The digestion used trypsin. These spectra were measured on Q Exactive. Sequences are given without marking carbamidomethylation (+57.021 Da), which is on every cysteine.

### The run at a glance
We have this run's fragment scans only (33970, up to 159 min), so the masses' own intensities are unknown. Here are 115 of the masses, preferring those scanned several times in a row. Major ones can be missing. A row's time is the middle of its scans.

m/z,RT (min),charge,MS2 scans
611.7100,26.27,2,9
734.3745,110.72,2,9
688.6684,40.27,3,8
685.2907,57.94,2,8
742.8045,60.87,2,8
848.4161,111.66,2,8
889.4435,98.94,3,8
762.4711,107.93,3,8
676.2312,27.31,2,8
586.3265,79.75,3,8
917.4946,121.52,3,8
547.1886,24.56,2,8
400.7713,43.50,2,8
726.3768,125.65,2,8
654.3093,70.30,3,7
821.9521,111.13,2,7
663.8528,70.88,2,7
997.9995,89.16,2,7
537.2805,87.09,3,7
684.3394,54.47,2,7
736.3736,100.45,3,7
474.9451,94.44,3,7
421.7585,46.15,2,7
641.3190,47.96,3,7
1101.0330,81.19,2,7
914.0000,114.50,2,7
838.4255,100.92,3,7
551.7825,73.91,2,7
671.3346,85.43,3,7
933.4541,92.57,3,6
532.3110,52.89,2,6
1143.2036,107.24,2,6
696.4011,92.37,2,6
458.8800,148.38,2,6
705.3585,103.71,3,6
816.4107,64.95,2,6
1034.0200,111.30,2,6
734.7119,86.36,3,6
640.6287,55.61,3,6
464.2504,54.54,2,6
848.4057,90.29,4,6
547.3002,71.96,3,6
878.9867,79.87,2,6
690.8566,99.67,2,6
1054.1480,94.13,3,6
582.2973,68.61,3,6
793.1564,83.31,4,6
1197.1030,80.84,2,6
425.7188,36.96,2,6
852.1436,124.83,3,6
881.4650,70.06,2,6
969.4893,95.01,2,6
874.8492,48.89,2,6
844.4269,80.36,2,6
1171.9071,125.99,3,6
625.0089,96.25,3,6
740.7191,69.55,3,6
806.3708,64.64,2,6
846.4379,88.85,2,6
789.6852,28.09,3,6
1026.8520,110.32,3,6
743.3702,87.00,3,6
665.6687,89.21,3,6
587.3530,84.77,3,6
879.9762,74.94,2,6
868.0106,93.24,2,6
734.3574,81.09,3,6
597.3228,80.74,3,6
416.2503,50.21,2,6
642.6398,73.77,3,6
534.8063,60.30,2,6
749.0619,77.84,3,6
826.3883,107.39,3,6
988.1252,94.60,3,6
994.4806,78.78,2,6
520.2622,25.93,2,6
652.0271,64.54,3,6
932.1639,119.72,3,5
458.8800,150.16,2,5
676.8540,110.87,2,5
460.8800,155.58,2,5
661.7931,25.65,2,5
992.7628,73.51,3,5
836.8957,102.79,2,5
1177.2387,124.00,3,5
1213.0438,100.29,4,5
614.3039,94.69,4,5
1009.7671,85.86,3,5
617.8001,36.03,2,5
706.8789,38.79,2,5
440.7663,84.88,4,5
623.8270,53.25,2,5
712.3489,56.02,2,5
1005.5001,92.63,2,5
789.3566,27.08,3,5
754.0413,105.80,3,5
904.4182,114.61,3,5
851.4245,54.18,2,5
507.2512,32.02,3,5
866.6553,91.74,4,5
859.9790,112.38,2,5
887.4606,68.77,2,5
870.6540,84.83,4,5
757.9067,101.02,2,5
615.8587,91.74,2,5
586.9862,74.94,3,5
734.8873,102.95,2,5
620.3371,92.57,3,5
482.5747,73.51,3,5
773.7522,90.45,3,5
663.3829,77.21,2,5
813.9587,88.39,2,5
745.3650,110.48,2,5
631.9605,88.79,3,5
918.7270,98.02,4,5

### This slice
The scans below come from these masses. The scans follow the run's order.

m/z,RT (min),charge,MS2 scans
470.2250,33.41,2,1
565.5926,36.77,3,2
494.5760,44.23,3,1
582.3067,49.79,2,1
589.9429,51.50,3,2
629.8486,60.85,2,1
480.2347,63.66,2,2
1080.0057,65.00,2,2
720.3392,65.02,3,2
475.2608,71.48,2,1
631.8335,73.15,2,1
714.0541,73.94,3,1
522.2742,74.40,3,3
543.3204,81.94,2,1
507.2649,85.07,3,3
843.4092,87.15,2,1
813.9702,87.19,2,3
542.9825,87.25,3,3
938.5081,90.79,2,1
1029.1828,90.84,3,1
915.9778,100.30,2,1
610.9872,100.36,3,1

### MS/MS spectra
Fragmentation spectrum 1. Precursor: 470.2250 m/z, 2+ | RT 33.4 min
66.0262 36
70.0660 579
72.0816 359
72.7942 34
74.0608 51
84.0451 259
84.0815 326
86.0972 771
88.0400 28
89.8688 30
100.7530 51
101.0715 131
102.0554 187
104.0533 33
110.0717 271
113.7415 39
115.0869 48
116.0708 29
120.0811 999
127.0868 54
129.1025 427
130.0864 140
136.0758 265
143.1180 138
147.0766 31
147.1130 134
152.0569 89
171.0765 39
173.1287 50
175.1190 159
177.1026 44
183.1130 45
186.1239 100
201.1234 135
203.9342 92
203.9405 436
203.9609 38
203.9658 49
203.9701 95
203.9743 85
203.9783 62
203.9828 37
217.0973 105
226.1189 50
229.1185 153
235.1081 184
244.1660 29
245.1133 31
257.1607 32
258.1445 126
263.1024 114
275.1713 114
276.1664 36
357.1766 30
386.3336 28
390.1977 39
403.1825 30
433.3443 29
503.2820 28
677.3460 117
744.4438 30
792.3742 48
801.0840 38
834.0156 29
Peak assignments:
84.05 → immonium Q-NH3
84.08 → immonium K-NH3
86.10 → immonium L/I
88.04 → immonium D
101.07 → immonium Q
120.08 → immonium F
129.10 → y1-H2O
130.09 → y1-NH3
147.11 → y1
235.11 → a2
257.16 → y2-H2O
258.14 → y2-NH3
263.10 → b2
275.17 → y2
357.18 → LDQ internal
390.20 → y3
403.18 → DSSL internal
503.28 → y4
677.35 → y6
792.37 → y7
Top hit: FDSSLDQK
Chance of being right: 90%

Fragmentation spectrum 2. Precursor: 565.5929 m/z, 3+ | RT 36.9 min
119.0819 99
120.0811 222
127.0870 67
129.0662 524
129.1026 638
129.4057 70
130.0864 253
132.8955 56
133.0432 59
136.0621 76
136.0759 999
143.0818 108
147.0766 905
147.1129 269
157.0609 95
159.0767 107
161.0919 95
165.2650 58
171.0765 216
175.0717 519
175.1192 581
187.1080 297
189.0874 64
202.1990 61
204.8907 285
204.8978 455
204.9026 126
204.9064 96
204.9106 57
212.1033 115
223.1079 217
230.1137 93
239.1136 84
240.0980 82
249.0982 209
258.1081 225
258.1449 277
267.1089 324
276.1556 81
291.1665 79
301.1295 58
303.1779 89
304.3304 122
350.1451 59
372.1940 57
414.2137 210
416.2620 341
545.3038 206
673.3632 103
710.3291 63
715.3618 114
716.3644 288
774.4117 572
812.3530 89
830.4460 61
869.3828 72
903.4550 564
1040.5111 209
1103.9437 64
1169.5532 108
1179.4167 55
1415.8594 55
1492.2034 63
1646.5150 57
Peak assignments:
136.08 → immonium Y
147.08 → a2
157.06 → b2-H2O
161.09 → ST-CO internal
171.08 → ST-H2O internal
175.07 → b2
175.12 → y1
189.09 → ST internal
212.10 → TQ-H2O internal
230.11 → TQ internal
239.11 → EH-CO internal
249.10 → EH-H2O internal
258.11 → b3-H2O
267.11 → EH internal
303.18 → y2
416.26 → y3
545.30 → y4
673.36 → y5
710.33 → y11²⁺
774.41 → y6
903.46 → y7
1040.51 → y8
1169.55 → y9
Top hit: SSTSYEHETQELQR
Chance of being right: 99%

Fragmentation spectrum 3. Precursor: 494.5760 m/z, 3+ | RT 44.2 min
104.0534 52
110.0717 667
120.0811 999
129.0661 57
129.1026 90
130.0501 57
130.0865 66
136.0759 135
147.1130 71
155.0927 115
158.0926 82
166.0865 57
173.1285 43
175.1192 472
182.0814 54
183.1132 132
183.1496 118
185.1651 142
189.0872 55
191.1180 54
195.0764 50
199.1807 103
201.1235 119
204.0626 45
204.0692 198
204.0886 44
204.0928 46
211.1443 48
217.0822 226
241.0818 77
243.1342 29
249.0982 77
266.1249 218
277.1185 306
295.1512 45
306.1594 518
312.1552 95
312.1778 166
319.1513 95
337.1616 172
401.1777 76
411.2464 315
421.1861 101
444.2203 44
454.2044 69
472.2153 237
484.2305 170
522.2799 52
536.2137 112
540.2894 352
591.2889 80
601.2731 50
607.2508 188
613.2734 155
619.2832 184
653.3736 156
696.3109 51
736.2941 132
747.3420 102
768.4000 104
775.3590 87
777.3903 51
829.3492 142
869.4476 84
Peak assignments:
110.07 → immonium H
120.08 → immonium F
158.09 → y1-NH3
175.12 → y1
189.09 → TD-CO internal
217.08 → TD internal
243.13 → LE internal
249.10 → b2-NH3
266.12 → b2
277.12 → FE internal
295.15 → y2-NH3
312.18 → y2
319.15 → b3-H2O
337.16 → b3
411.25 → y3
484.23 → b4
522.28 → y4-H2O
540.29 → y4
613.27 → b5
653.37 → y5
696.31 → b6-H2O
768.40 → y6
829.35 → b7
869.45 → y7
Top hit: HQAFETDLEVHR
Chance of being right: 99%

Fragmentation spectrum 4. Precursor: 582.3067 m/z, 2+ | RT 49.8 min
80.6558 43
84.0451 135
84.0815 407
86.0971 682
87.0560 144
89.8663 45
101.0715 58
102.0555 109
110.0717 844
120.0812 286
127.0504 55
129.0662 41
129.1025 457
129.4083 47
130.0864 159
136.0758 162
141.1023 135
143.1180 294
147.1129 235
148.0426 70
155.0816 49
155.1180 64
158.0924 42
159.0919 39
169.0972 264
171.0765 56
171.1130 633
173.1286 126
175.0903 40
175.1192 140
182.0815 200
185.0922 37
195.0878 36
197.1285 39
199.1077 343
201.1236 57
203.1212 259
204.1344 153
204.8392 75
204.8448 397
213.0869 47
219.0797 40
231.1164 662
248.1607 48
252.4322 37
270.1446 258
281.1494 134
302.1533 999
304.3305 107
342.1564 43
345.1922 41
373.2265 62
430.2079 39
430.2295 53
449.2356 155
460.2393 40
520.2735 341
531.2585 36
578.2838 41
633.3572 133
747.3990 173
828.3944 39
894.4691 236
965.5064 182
Peak assignments:
84.08 → immonium K-NH3
86.10 → immonium L/I
87.06 → immonium N
120.08 → immonium F
129.10 → y1-H2O
130.09 → y1-NH3
147.11 → y1
171.11 → a2
199.11 → b2
248.16 → y2
270.14 → b3
430.21 → PAFN internal
449.24 → y5
520.27 → y6
531.26 → b5
633.36 → y7
747.40 → y8
894.47 → y9
965.51 → y10
Top hit: TPAFNIAGGSTK
Chance of being right: 99%

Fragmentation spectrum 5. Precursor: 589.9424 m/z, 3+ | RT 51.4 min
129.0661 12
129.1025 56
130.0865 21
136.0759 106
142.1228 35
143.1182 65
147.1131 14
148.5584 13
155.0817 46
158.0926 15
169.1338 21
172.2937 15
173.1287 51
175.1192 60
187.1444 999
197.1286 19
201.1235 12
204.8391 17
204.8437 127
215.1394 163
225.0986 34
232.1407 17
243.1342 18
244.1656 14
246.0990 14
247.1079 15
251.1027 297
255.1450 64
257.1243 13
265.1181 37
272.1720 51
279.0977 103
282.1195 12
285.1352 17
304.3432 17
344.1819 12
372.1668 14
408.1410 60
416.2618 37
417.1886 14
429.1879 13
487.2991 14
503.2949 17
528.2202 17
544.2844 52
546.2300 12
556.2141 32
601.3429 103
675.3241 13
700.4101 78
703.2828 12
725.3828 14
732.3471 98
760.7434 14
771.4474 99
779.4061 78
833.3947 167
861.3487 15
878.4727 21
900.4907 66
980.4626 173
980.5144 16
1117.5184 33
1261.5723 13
Peak assignments:
136.08 → immonium Y
158.09 → y1-NH3
175.12 → y1
187.14 → a2
197.13 → b2-H2O
215.14 → b2
225.10 → SH internal
243.13 → LE internal
255.15 → y2-NH3
272.17 → y2
282.12 → GSH internal
285.14 → HF internal
344.18 → b3
372.17 → SHF internal
429.19 → GSHF internal
544.28 → y5
675.32 → y6
732.35 → y7
833.39 → y8
980.46 → y9
1117.52 → y10
1261.57 → y12
Top hit: TLEYGSHFTGMGSQPR
Chance of being right: 99%

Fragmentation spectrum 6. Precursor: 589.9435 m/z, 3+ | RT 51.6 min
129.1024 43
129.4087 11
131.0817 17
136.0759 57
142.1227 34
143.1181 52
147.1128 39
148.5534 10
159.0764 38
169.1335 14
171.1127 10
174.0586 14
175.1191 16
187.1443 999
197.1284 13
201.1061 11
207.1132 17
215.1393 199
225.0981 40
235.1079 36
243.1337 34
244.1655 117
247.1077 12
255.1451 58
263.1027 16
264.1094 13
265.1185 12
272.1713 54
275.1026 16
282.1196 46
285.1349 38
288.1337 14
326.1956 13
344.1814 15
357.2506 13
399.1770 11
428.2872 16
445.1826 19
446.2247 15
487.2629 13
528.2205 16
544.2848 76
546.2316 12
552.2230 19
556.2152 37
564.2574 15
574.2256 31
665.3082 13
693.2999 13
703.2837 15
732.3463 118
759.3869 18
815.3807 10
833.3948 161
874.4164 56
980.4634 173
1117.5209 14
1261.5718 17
Same precursor as scan 5 and at about the same time. The peaks in common include that scan's y1, y2, y5, y7, y8, y9, y10 and y12.
Peak assignments:
131.08 → TG-CO internal
136.08 → immonium Y
159.08 → TG internal
175.12 → y1
187.14 → a2
197.13 → b2-H2O
215.14 → b2
225.10 → SH internal
243.13 → LE internal
255.15 → y2-NH3
264.11 → GSH-H2O internal
272.17 → y2
282.12 → GSH internal
285.13 → HF internal
344.18 → b3
445.18 → YGSH internal
487.26 → y4
544.28 → y5
732.35 → y7
815.38 → y8-H2O
833.39 → y8
980.46 → y9
1117.52 → y10
1261.57 → y12
Top hit: TLEYGSHFTGMGSQPR
Chance of being right: 99%

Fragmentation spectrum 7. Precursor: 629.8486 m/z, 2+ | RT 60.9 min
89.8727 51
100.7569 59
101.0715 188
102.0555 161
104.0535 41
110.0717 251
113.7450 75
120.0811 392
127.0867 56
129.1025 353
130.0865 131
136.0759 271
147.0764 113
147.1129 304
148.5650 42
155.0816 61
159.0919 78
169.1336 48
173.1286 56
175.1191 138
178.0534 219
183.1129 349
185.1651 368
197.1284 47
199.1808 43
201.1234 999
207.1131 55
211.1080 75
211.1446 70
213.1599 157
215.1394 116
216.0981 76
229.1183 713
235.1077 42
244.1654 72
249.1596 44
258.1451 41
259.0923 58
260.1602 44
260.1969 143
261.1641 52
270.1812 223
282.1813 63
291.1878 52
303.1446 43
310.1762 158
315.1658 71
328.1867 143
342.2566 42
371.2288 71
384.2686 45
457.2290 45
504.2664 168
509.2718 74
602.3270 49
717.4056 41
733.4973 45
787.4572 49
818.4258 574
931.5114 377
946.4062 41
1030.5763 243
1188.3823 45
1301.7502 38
Peak assignments:
101.07 → immonium Q
102.06 → a1
129.10 → y1-H2O
130.09 → y1-NH3
147.11 → y1
185.17 → VI-CO internal
201.12 → a2
211.11 → b2-H2O
213.16 → VI internal
216.10 → SQ internal
229.12 → b2
260.20 → y2
310.18 → b3-H2O
315.17 → SQV internal
328.19 → b3
371.23 → y3-H2O
457.23 → VDEL internal
504.27 → y4
818.43 → y7
931.51 → y8
1030.58 → y9
Top hit: EVVISQVDELK
Chance of being right: 99%

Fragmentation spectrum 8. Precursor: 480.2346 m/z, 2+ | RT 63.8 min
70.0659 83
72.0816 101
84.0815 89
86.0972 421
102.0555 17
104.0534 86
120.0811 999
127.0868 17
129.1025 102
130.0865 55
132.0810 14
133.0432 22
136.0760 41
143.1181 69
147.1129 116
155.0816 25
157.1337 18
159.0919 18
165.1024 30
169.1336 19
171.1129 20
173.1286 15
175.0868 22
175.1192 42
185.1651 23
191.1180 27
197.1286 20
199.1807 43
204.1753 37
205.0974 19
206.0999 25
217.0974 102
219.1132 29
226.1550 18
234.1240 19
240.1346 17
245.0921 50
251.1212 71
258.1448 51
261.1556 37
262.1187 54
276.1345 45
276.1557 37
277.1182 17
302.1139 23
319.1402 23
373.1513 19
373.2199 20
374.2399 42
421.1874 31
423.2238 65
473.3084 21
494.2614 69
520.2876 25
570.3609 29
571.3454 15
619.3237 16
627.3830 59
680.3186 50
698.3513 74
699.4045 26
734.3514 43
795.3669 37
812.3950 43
Peak assignments:
84.08 → immonium K-NH3
102.06 → immonium E
120.08 → immonium F
129.10 → y1-H2O
130.09 → y1-NH3
147.11 → y1
191.12 → FA-CO internal
205.10 → GF internal
219.11 → FA internal
234.12 → a2
245.09 → b2-NH3
258.14 → y2-H2O
262.12 → b2
276.13 → GFA internal
276.16 → y2
277.12 → FE internal
302.11 → b3-NH3
319.14 → b3
423.22 → y3
494.26 → y4
698.35 → y6
795.37 → y7-NH3
812.40 → y7
Top hit: FNGFAFEK
Chance of being right: 99%

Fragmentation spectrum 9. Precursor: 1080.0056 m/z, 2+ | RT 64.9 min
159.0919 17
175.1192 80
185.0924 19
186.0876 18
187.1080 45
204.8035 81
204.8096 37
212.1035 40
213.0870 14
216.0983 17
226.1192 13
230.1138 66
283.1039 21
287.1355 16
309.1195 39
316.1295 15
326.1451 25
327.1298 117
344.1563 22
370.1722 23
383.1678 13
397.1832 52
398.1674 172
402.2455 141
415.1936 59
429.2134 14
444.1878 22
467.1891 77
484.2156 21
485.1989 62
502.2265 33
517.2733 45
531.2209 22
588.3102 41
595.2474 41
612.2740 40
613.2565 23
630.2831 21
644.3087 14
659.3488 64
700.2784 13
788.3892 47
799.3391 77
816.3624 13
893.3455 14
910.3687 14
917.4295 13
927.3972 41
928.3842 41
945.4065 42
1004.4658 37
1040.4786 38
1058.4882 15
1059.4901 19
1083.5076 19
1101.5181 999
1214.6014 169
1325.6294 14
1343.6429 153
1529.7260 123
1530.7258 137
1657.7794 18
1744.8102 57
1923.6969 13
Peak assignments:
159.09 → immonium W
175.12 → y1
185.09 → PS internal
186.09 → NA internal
212.10 → b2-H2O
213.09 → b2-NH3
216.10 → TN internal
230.11 → b2
287.14 → TNA internal
316.13 → WE internal
326.15 → b3-H2O
327.13 → b3-NH3
344.16 → b3
397.18 → b4-H2O
398.17 → b4-NH3
402.25 → y3
415.19 → b4
429.21 → WEI internal
444.19 → QWE internal
484.22 → b5-H2O
485.20 → b5-NH3
502.23 → b5
517.27 → y4
531.22 → SQWE internal
588.31 → y5
612.27 → b6-H2O
613.26 → b6-NH3
630.28 → b6
659.35 → y6
788.39 → y7
799.34 → b7-NH3
816.36 → b7
917.43 → y8
927.40 → b8-H2O
928.38 → b8-NH3
945.41 → b8
1004.47 → y9
1040.48 → b9-H2O
1058.49 → b9
1059.49 → b9+i
1083.51 → y10-H2O
1101.52 → y10
1214.60 → y11
1325.63 → y12-H2O
1343.64 → y12
1529.73 → y13
1530.73 → y13+i
1657.78 → y14
1744.81 → y15
Top hit: QTNASQWEIPSEEAADQVR
Chance of being right: 99%

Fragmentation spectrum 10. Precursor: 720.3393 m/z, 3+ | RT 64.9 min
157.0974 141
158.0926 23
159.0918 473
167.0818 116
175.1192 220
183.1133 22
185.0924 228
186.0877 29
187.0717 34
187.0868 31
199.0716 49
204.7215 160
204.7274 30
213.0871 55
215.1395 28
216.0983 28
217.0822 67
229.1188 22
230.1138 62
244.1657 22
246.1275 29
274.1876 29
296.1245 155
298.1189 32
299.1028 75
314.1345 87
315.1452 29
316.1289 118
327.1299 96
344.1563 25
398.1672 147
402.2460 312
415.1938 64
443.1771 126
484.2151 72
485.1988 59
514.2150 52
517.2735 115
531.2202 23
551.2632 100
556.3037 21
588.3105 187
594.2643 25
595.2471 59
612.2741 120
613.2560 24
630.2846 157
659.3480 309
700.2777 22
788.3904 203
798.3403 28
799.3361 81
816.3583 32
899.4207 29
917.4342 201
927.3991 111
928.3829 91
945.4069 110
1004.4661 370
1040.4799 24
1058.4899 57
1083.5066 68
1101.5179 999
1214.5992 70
Same neutral mass as scan 9, at another charge and at about the same time. The peaks in common include that scan's y4, y5, y6, y7, y8, y9, y10 and y11.
Peak assignments:
157.10 → PS-CO internal
158.09 → y1-NH3
159.09 → immonium W
167.08 → PS-H2O internal
175.12 → y1
185.09 → PS internal
186.09 → NA internal
187.07 → AD internal
199.07 → SE-H2O internal
213.09 → b2-NH3
216.10 → TN internal
217.08 → SE internal
230.11 → b2
274.19 → y2
296.12 → PSE-H2O internal
298.12 → WE-H2O internal
314.13 → PSE internal
315.15 → QW internal
316.13 → WE internal
327.13 → b3-NH3
344.16 → b3
398.17 → b4-NH3
402.25 → y3
415.19 → b4
443.18 → PSEE internal
484.22 → b5-H2O
485.20 → b5-NH3
514.22 → PSEEA internal
517.27 → y4
531.22 → SQWE internal
551.26 → y10²⁺
588.31 → y5
612.27 → b6-H2O
613.26 → b6-NH3
630.28 → b6
659.35 → y6
788.39 → y7
799.34 → b7-NH3
816.36 → b7
899.42 → y8-H2O
917.43 → y8
927.40 → b8-H2O
928.38 → b8-NH3
945.41 → b8
1004.47 → y9
1040.48 → b9-H2O
1058.49 → b9
1083.51 → y10-H2O
1101.52 → y10
1214.60 → y11
Top hit: QTNASQWEIPSEEAADQVR
Chance of being right: 99%

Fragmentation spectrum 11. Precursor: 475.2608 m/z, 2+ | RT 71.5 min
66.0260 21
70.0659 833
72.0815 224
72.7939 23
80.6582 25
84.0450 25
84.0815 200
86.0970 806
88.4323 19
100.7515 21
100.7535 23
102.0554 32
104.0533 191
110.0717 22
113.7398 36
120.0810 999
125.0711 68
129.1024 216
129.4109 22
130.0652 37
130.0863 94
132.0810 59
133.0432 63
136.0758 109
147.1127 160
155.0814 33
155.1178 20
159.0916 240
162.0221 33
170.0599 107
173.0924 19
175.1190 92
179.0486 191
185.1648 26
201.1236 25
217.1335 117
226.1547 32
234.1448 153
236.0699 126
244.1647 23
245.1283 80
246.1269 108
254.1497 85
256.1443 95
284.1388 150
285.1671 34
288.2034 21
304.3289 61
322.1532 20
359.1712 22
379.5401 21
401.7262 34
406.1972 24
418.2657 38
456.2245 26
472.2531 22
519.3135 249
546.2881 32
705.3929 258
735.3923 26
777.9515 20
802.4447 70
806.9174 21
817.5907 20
Peak assignments:
70.07 → immonium P
84.08 → immonium K-NH3
86.10 → immonium L/I
120.08 → immonium F
129.10 → y1-H2O
130.09 → y1-NH3
147.11 → y1
155.08 → TA-H2O internal
159.09 → immonium W
173.09 → TA internal
201.12 → y4-NH3²⁺
217.13 → a2
234.14 → y2
245.13 → b2
256.14 → PW-CO internal
284.14 → PW internal
359.17 → WTA internal
401.73 → y7²⁺
418.27 → y4
456.22 → PWTA internal
472.25 → WTAL internal
519.31 → y5
705.39 → y6
802.44 → y7
Top hit: FPWTALSK
Chance of being right: 99%

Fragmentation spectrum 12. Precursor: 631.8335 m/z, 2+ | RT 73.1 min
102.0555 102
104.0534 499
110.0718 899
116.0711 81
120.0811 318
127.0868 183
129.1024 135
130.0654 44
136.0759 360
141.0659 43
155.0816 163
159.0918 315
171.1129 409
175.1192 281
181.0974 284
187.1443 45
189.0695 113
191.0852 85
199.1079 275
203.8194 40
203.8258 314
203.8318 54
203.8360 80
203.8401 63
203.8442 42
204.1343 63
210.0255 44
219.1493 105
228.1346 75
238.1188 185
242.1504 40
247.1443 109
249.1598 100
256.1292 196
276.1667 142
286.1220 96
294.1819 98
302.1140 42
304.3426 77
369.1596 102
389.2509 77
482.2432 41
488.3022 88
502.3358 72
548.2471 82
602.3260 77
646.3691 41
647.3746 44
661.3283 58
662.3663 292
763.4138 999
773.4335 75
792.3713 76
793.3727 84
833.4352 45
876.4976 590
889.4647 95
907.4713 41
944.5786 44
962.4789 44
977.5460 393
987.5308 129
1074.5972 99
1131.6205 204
Peak assignments:
104.05 → immonium M
175.12 → y1
189.07 → b2
238.12 → GPT-H2O internal
256.13 → GPT internal
276.17 → y2
286.12 → b3
369.16 → b4-H2O
389.25 → y3
482.24 → b5-H2O
502.34 → y4
662.37 → y5
763.41 → y6
876.50 → y7
977.55 → y8
1074.60 → y9
1131.62 → y10
Top hit: MGPTLTCLITR
Chance of being right: 99%
Another precursor seems to contribute: RFDEIMHEADGIMVAR [z=3] - b4 548.25, y6 646.37, b5 661.33, b6 792.37

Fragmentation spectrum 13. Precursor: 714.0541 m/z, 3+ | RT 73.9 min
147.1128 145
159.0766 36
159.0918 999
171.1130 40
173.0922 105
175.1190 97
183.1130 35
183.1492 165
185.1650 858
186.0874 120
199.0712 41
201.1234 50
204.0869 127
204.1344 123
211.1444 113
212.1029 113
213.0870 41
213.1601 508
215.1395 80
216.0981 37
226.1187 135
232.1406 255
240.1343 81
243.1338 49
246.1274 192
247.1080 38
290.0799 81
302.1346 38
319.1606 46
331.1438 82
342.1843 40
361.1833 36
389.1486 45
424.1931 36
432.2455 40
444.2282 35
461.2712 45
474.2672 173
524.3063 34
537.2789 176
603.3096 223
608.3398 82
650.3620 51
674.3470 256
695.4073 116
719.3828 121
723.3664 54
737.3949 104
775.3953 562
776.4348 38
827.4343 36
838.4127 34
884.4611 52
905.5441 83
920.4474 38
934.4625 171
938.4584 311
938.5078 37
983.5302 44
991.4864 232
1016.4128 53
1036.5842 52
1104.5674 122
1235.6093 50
Peak assignments:
147.11 → y1
185.17 → a2
213.16 → b2
342.18 → PIM internal
461.27 → y4
608.34 → y5
695.41 → b6
723.37 → y6
905.54 → b8
934.46 → y8
991.49 → y9
1036.58 → b9
1104.57 → y10
1235.61 → y11
Top hit: LVEKPQPIMLGPNDFSNIK
Chance of being right: 99%
Another precursor seems to contribute: VLETDDDNNWYTAELEGR [z=3] - y1 175.12, y2 232.14, y3 361.18, y4 474.27, y5 603.31, y6 674.35, y7 775.40, y8 938.46, b9 1016.41

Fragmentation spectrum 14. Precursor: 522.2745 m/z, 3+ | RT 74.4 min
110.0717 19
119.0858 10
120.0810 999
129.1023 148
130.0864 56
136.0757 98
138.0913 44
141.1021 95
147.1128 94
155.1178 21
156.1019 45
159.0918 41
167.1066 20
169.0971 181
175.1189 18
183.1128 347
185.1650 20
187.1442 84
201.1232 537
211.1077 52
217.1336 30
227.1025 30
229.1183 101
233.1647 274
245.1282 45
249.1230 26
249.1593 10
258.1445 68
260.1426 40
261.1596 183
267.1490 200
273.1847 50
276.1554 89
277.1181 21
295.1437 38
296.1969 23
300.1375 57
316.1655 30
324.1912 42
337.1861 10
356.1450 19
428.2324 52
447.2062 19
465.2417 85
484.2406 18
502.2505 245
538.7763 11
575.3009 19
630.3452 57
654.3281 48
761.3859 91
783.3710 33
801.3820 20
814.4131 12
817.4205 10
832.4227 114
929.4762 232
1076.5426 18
Peak assignments: -
Top hit: unidentified

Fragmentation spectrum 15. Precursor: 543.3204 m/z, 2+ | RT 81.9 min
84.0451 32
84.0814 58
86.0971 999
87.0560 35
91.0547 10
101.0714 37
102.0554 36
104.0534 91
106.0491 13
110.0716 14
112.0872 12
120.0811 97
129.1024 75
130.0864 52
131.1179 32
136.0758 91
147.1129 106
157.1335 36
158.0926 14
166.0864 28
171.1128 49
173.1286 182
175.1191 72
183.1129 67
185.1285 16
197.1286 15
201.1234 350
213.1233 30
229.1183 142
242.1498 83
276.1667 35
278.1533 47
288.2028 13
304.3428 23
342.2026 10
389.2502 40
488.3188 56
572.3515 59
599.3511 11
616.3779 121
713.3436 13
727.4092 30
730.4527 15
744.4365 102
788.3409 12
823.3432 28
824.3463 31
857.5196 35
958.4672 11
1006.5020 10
Peak assignments: -
Top hit: no confident match

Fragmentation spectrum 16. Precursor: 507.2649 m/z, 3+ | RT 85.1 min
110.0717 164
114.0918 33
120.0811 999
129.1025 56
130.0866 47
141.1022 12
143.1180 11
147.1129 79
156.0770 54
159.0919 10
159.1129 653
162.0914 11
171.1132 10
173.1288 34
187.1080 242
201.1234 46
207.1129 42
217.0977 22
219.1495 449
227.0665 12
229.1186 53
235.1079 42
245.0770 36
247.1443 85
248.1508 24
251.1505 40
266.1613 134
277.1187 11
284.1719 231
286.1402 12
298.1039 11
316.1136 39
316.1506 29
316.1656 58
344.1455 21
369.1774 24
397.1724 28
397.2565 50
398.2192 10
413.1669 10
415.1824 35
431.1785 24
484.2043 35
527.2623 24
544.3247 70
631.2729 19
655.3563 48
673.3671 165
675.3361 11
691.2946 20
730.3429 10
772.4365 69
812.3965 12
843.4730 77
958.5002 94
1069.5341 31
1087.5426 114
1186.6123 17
Peak assignments:
110.07 → immonium H
120.08 → immonium F
129.10 → y1-H2O
130.09 → y1-NH3
143.12 → AV-CO internal
147.11 → y1
159.11 → SV-CO internal
171.11 → AV internal
187.11 → SV internal
201.12 → VE-CO internal
207.11 → FS-CO internal
217.10 → FS-H2O internal
219.15 → a2
227.07 → ED-H2O internal
229.12 → VE internal
235.11 → FS internal
245.08 → ED internal
247.14 → b2
251.15 → IH internal
266.16 → y2-H2O
277.12 → EF internal
284.17 → y2
286.14 → DAV internal
298.10 → EDA-H2O internal
316.11 → EDA internal
316.15 → SVE internal
316.17 → b3-H2O
344.15 → VED internal
397.26 → y3
398.22 → FIH internal
415.18 → VEDA internal
431.18 → SVED internal
527.26 → EFIH internal
544.32 → y4
655.36 → y5-H2O
673.37 → y5
730.34 → b7-H2O
772.44 → y6
843.47 → y7
958.50 → y8
1069.53 → y9-H2O
1087.54 → y9
1186.61 → y10
Top hit: VFSVEDAVEFIHK
Chance of being right: 99%

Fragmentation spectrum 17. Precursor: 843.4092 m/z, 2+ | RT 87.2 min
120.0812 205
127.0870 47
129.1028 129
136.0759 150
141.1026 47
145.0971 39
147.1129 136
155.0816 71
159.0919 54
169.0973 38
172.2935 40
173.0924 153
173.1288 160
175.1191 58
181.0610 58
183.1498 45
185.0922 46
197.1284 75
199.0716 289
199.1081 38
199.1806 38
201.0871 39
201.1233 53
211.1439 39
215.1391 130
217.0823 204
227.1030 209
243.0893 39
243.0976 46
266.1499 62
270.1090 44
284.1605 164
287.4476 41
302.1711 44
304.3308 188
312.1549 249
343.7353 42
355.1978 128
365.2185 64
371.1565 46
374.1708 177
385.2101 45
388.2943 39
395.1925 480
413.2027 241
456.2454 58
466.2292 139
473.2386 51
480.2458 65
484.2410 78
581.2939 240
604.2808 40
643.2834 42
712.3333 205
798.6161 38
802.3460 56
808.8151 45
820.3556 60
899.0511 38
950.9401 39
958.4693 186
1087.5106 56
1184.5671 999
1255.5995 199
Peak assignments: -
Top hit: unidentified

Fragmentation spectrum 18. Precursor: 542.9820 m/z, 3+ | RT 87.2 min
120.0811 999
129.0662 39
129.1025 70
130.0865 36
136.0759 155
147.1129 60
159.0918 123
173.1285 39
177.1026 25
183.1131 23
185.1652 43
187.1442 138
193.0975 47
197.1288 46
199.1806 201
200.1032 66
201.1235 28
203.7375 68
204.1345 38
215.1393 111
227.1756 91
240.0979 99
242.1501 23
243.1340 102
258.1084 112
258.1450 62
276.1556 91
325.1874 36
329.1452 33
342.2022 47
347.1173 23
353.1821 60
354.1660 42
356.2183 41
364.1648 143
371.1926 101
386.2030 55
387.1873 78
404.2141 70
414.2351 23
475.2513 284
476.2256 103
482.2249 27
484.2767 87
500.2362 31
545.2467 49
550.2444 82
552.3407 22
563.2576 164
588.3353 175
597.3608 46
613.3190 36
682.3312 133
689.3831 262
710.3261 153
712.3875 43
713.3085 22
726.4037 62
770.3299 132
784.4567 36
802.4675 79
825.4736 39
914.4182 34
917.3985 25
Peak assignments:
129.10 → y1-H2O
130.09 → y1-NH3
147.11 → y1
199.18 → a2
227.18 → b2
258.15 → y2-H2O
276.16 → y2
329.15 → AQE internal
342.20 → IEV internal
353.18 → LEQ-H2O internal
356.22 → b3
371.19 → LEQ internal
386.20 → y3-H2O
387.19 → y3-NH3
404.21 → y3
414.24 → TLAQ internal
475.25 → y4
484.28 → b4
500.24 → EQIE internal
588.34 → y5
597.36 → b5
689.38 → y6
726.40 → b6
784.46 → y7-H2O
802.47 → y7
825.47 → b7
Top hit: LLEQIEVLTLAQEK
Chance of being right: 99%

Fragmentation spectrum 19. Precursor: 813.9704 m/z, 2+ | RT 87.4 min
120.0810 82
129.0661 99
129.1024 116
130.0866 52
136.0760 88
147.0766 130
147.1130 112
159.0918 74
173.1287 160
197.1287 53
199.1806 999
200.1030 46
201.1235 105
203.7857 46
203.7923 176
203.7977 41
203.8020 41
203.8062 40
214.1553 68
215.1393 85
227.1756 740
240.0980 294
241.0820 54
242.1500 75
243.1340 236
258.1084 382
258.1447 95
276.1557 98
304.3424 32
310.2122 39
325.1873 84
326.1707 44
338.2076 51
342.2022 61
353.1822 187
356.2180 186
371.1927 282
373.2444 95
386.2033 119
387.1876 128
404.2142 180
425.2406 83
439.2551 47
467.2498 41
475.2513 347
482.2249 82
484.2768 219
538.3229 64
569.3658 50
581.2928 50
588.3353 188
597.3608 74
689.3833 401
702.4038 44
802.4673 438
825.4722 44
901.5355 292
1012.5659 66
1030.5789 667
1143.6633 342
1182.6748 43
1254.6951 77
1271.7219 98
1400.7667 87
Same neutral mass as scan 18, in a different charge state and at about the same time. Shared peaks include that scan's b7, y1, y2, y3, y4, y5, y6 and y7.
Peak assignments:
129.10 → y1-H2O
130.09 → y1-NH3
147.11 → y1
197.13 → LT-H2O internal
199.18 → a2
200.10 → AQ internal
214.16 → QI-CO internal
215.14 → LT internal
227.18 → b2
240.10 → EQ-H2O internal
242.15 → QI internal
243.13 → LE internal
258.11 → EQ internal
258.14 → y2-H2O
276.16 → y2
338.21 → b3-H2O
342.20 → IEV internal
353.18 → LEQ-H2O internal
356.22 → b3
371.19 → LEQ internal
386.20 → y3-H2O
387.19 → y3-NH3
404.21 → y3
467.25 → b4-NH3
475.25 → y4
484.28 → b4
569.37 → a5
588.34 → y5
597.36 → b5
689.38 → y6
802.47 → y7
825.47 → b7
901.54 → y8
1012.57 → y9-H2O
1030.58 → y9
1143.66 → y10
1254.70 → y11-NH3
1271.72 → y11
1400.77 → y12
Top hit: LLEQIEVLTLAQEK
Chance of being right: 99%

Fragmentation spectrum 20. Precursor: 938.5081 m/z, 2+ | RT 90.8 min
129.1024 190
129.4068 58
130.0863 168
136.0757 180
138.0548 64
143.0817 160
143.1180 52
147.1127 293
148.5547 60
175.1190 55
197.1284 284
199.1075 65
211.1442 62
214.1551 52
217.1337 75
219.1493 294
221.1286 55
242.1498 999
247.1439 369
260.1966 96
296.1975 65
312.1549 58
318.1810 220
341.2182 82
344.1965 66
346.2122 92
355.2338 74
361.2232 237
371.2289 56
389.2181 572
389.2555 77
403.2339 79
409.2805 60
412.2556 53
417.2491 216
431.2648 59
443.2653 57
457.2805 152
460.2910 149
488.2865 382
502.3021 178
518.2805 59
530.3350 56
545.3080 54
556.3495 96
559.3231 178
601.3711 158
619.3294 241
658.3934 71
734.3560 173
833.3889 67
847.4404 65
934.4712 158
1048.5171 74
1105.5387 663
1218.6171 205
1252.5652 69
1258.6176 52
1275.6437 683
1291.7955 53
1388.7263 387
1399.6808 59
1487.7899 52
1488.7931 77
Peak assignments:
129.10 → y1-H2O
130.09 → y1-NH3
143.08 → b2
147.11 → y1
214.16 → a3
219.15 → VF-CO internal
242.15 → b3
247.14 → VF internal
260.20 → y2
318.18 → AVF internal
341.22 → LGIG internal
346.21 → VFV internal
361.22 → a4
371.23 → y3-H2O
389.22 → b4
417.25 → AVFV internal
460.29 → a5
488.29 → b5
518.28 → y4
601.37 → b6
619.33 → y5
658.39 → b7
734.36 → y6
847.44 → y7
934.47 → y8
1048.52 → y9
1105.54 → y10
1218.62 → y11
1258.62 → y12-NH3
1275.64 → y12
1388.73 → y13
Top hit: AAVFVLGIGNSLDTEELK
Chance of being right: 99%

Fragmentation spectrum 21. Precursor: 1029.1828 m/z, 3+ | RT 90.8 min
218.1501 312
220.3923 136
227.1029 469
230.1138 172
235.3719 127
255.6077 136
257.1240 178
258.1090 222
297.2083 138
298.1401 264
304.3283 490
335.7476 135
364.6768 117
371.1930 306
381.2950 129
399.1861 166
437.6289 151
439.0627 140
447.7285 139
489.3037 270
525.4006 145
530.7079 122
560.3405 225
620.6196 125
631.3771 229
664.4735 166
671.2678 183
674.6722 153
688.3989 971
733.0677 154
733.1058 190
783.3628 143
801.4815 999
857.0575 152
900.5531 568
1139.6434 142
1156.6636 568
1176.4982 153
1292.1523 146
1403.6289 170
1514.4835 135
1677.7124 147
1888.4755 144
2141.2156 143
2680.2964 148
Peak assignments:
218.15 → y2
227.10 → PE internal
230.11 → a2
257.12 → QQ internal
258.11 → b2
298.14 → PEA internal
371.19 → b3
399.19 → PEAT internal
489.30 → y5
560.34 → y6
631.38 → y7
671.27 → b6-NH3
688.40 → y8
801.48 → y9
900.55 → y10
1139.64 → y12-NH3
1156.66 → y12
1176.50 → b10
1403.63 → b12
Top hit: QEIMDACQSLLNPEATQQQVLGAATAVAK
Chance of being right: 90%

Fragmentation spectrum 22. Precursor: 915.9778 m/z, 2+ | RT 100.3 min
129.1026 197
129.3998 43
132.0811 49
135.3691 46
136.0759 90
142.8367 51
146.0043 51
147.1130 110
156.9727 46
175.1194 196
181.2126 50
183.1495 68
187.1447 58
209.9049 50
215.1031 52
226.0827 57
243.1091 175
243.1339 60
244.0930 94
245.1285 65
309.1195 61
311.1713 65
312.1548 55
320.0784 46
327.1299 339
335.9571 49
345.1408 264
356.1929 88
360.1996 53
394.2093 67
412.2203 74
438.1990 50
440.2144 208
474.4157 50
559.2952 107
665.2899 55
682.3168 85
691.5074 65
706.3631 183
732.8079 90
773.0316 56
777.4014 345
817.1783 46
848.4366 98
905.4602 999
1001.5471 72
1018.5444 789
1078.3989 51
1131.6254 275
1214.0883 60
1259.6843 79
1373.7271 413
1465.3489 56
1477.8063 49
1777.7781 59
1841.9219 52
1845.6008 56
Peak assignments:
175.12 → y1
226.08 → b2-H2O
243.11 → NQ internal
244.09 → b2
327.13 → b3-H2O
345.14 → b3
356.19 → INQ internal
360.20 → y3
440.21 → b4-H2O
559.30 → y6
682.32 → b6-H2O
706.36 → y7
777.40 → y8
848.44 → y9
905.46 → y10
1018.54 → y11
1131.63 → y12
1259.68 → y13
1373.73 → y14
Top hit: ENTINQLIGAAFGAAGQR
Chance of being right: 99%

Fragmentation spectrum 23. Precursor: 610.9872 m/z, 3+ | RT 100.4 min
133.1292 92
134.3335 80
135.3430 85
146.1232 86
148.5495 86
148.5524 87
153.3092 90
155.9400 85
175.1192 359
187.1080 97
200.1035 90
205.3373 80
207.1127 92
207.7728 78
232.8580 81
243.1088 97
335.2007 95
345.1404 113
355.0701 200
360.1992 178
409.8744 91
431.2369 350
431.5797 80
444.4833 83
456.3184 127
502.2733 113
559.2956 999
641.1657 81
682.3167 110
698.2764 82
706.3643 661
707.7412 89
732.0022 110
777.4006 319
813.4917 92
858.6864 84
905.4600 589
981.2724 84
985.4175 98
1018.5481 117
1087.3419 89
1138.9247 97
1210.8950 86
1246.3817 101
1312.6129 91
Same neutral mass as scan 22, at another charge and at about the same time. Shared peaks include scan 22's b3, y1, y3, y6, y7, y8, y10 and y11.
Peak assignments:
175.12 → y1
200.10 → GAA internal
243.11 → NQ internal
345.14 → b3
360.20 → y3
431.24 → y4
502.27 → y5
559.30 → y6
682.32 → b6-H2O
706.36 → y7
777.40 → y8
905.46 → y10
1018.55 → y11
Top hit: ENTINQLIGAAFGAAGQR
Chance of being right: 99%

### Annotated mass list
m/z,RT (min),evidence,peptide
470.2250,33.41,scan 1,FDSSLDQK
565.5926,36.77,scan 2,SSTSYEHETQELQR
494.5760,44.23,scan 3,HQAFETDLEVHR
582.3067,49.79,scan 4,TPAFNIAGGSTK
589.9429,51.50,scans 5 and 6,TLEYGSHFTGMGSQPR
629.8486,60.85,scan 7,EVVISQVDELK
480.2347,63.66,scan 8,FNGFAFEK
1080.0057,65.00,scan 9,QTNASQWEIPSEEAADQVR
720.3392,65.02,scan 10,QTNASQWEIPSEEAADQVR
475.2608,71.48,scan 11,FPWTALSK
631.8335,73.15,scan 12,MGPTLTCLITR
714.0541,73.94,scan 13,LVEKPQPIMLGPNDFSNIK
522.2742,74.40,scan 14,unlabelled
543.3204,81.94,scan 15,unlabelled
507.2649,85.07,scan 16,VFSVEDAVEFIHK
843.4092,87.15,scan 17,unlabelled
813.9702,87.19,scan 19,LLEQIEVLTLAQEK
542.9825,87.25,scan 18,LLEQIEVLTLAQEK
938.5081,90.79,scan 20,AAVFVLGIGNSLDTEELK
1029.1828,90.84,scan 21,QEIMDACQSLLNPEATQQQVLGAATAVAK
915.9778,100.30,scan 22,ENTINQLIGAAFGAAGQR
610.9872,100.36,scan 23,ENTINQLIGAAFGAAGQR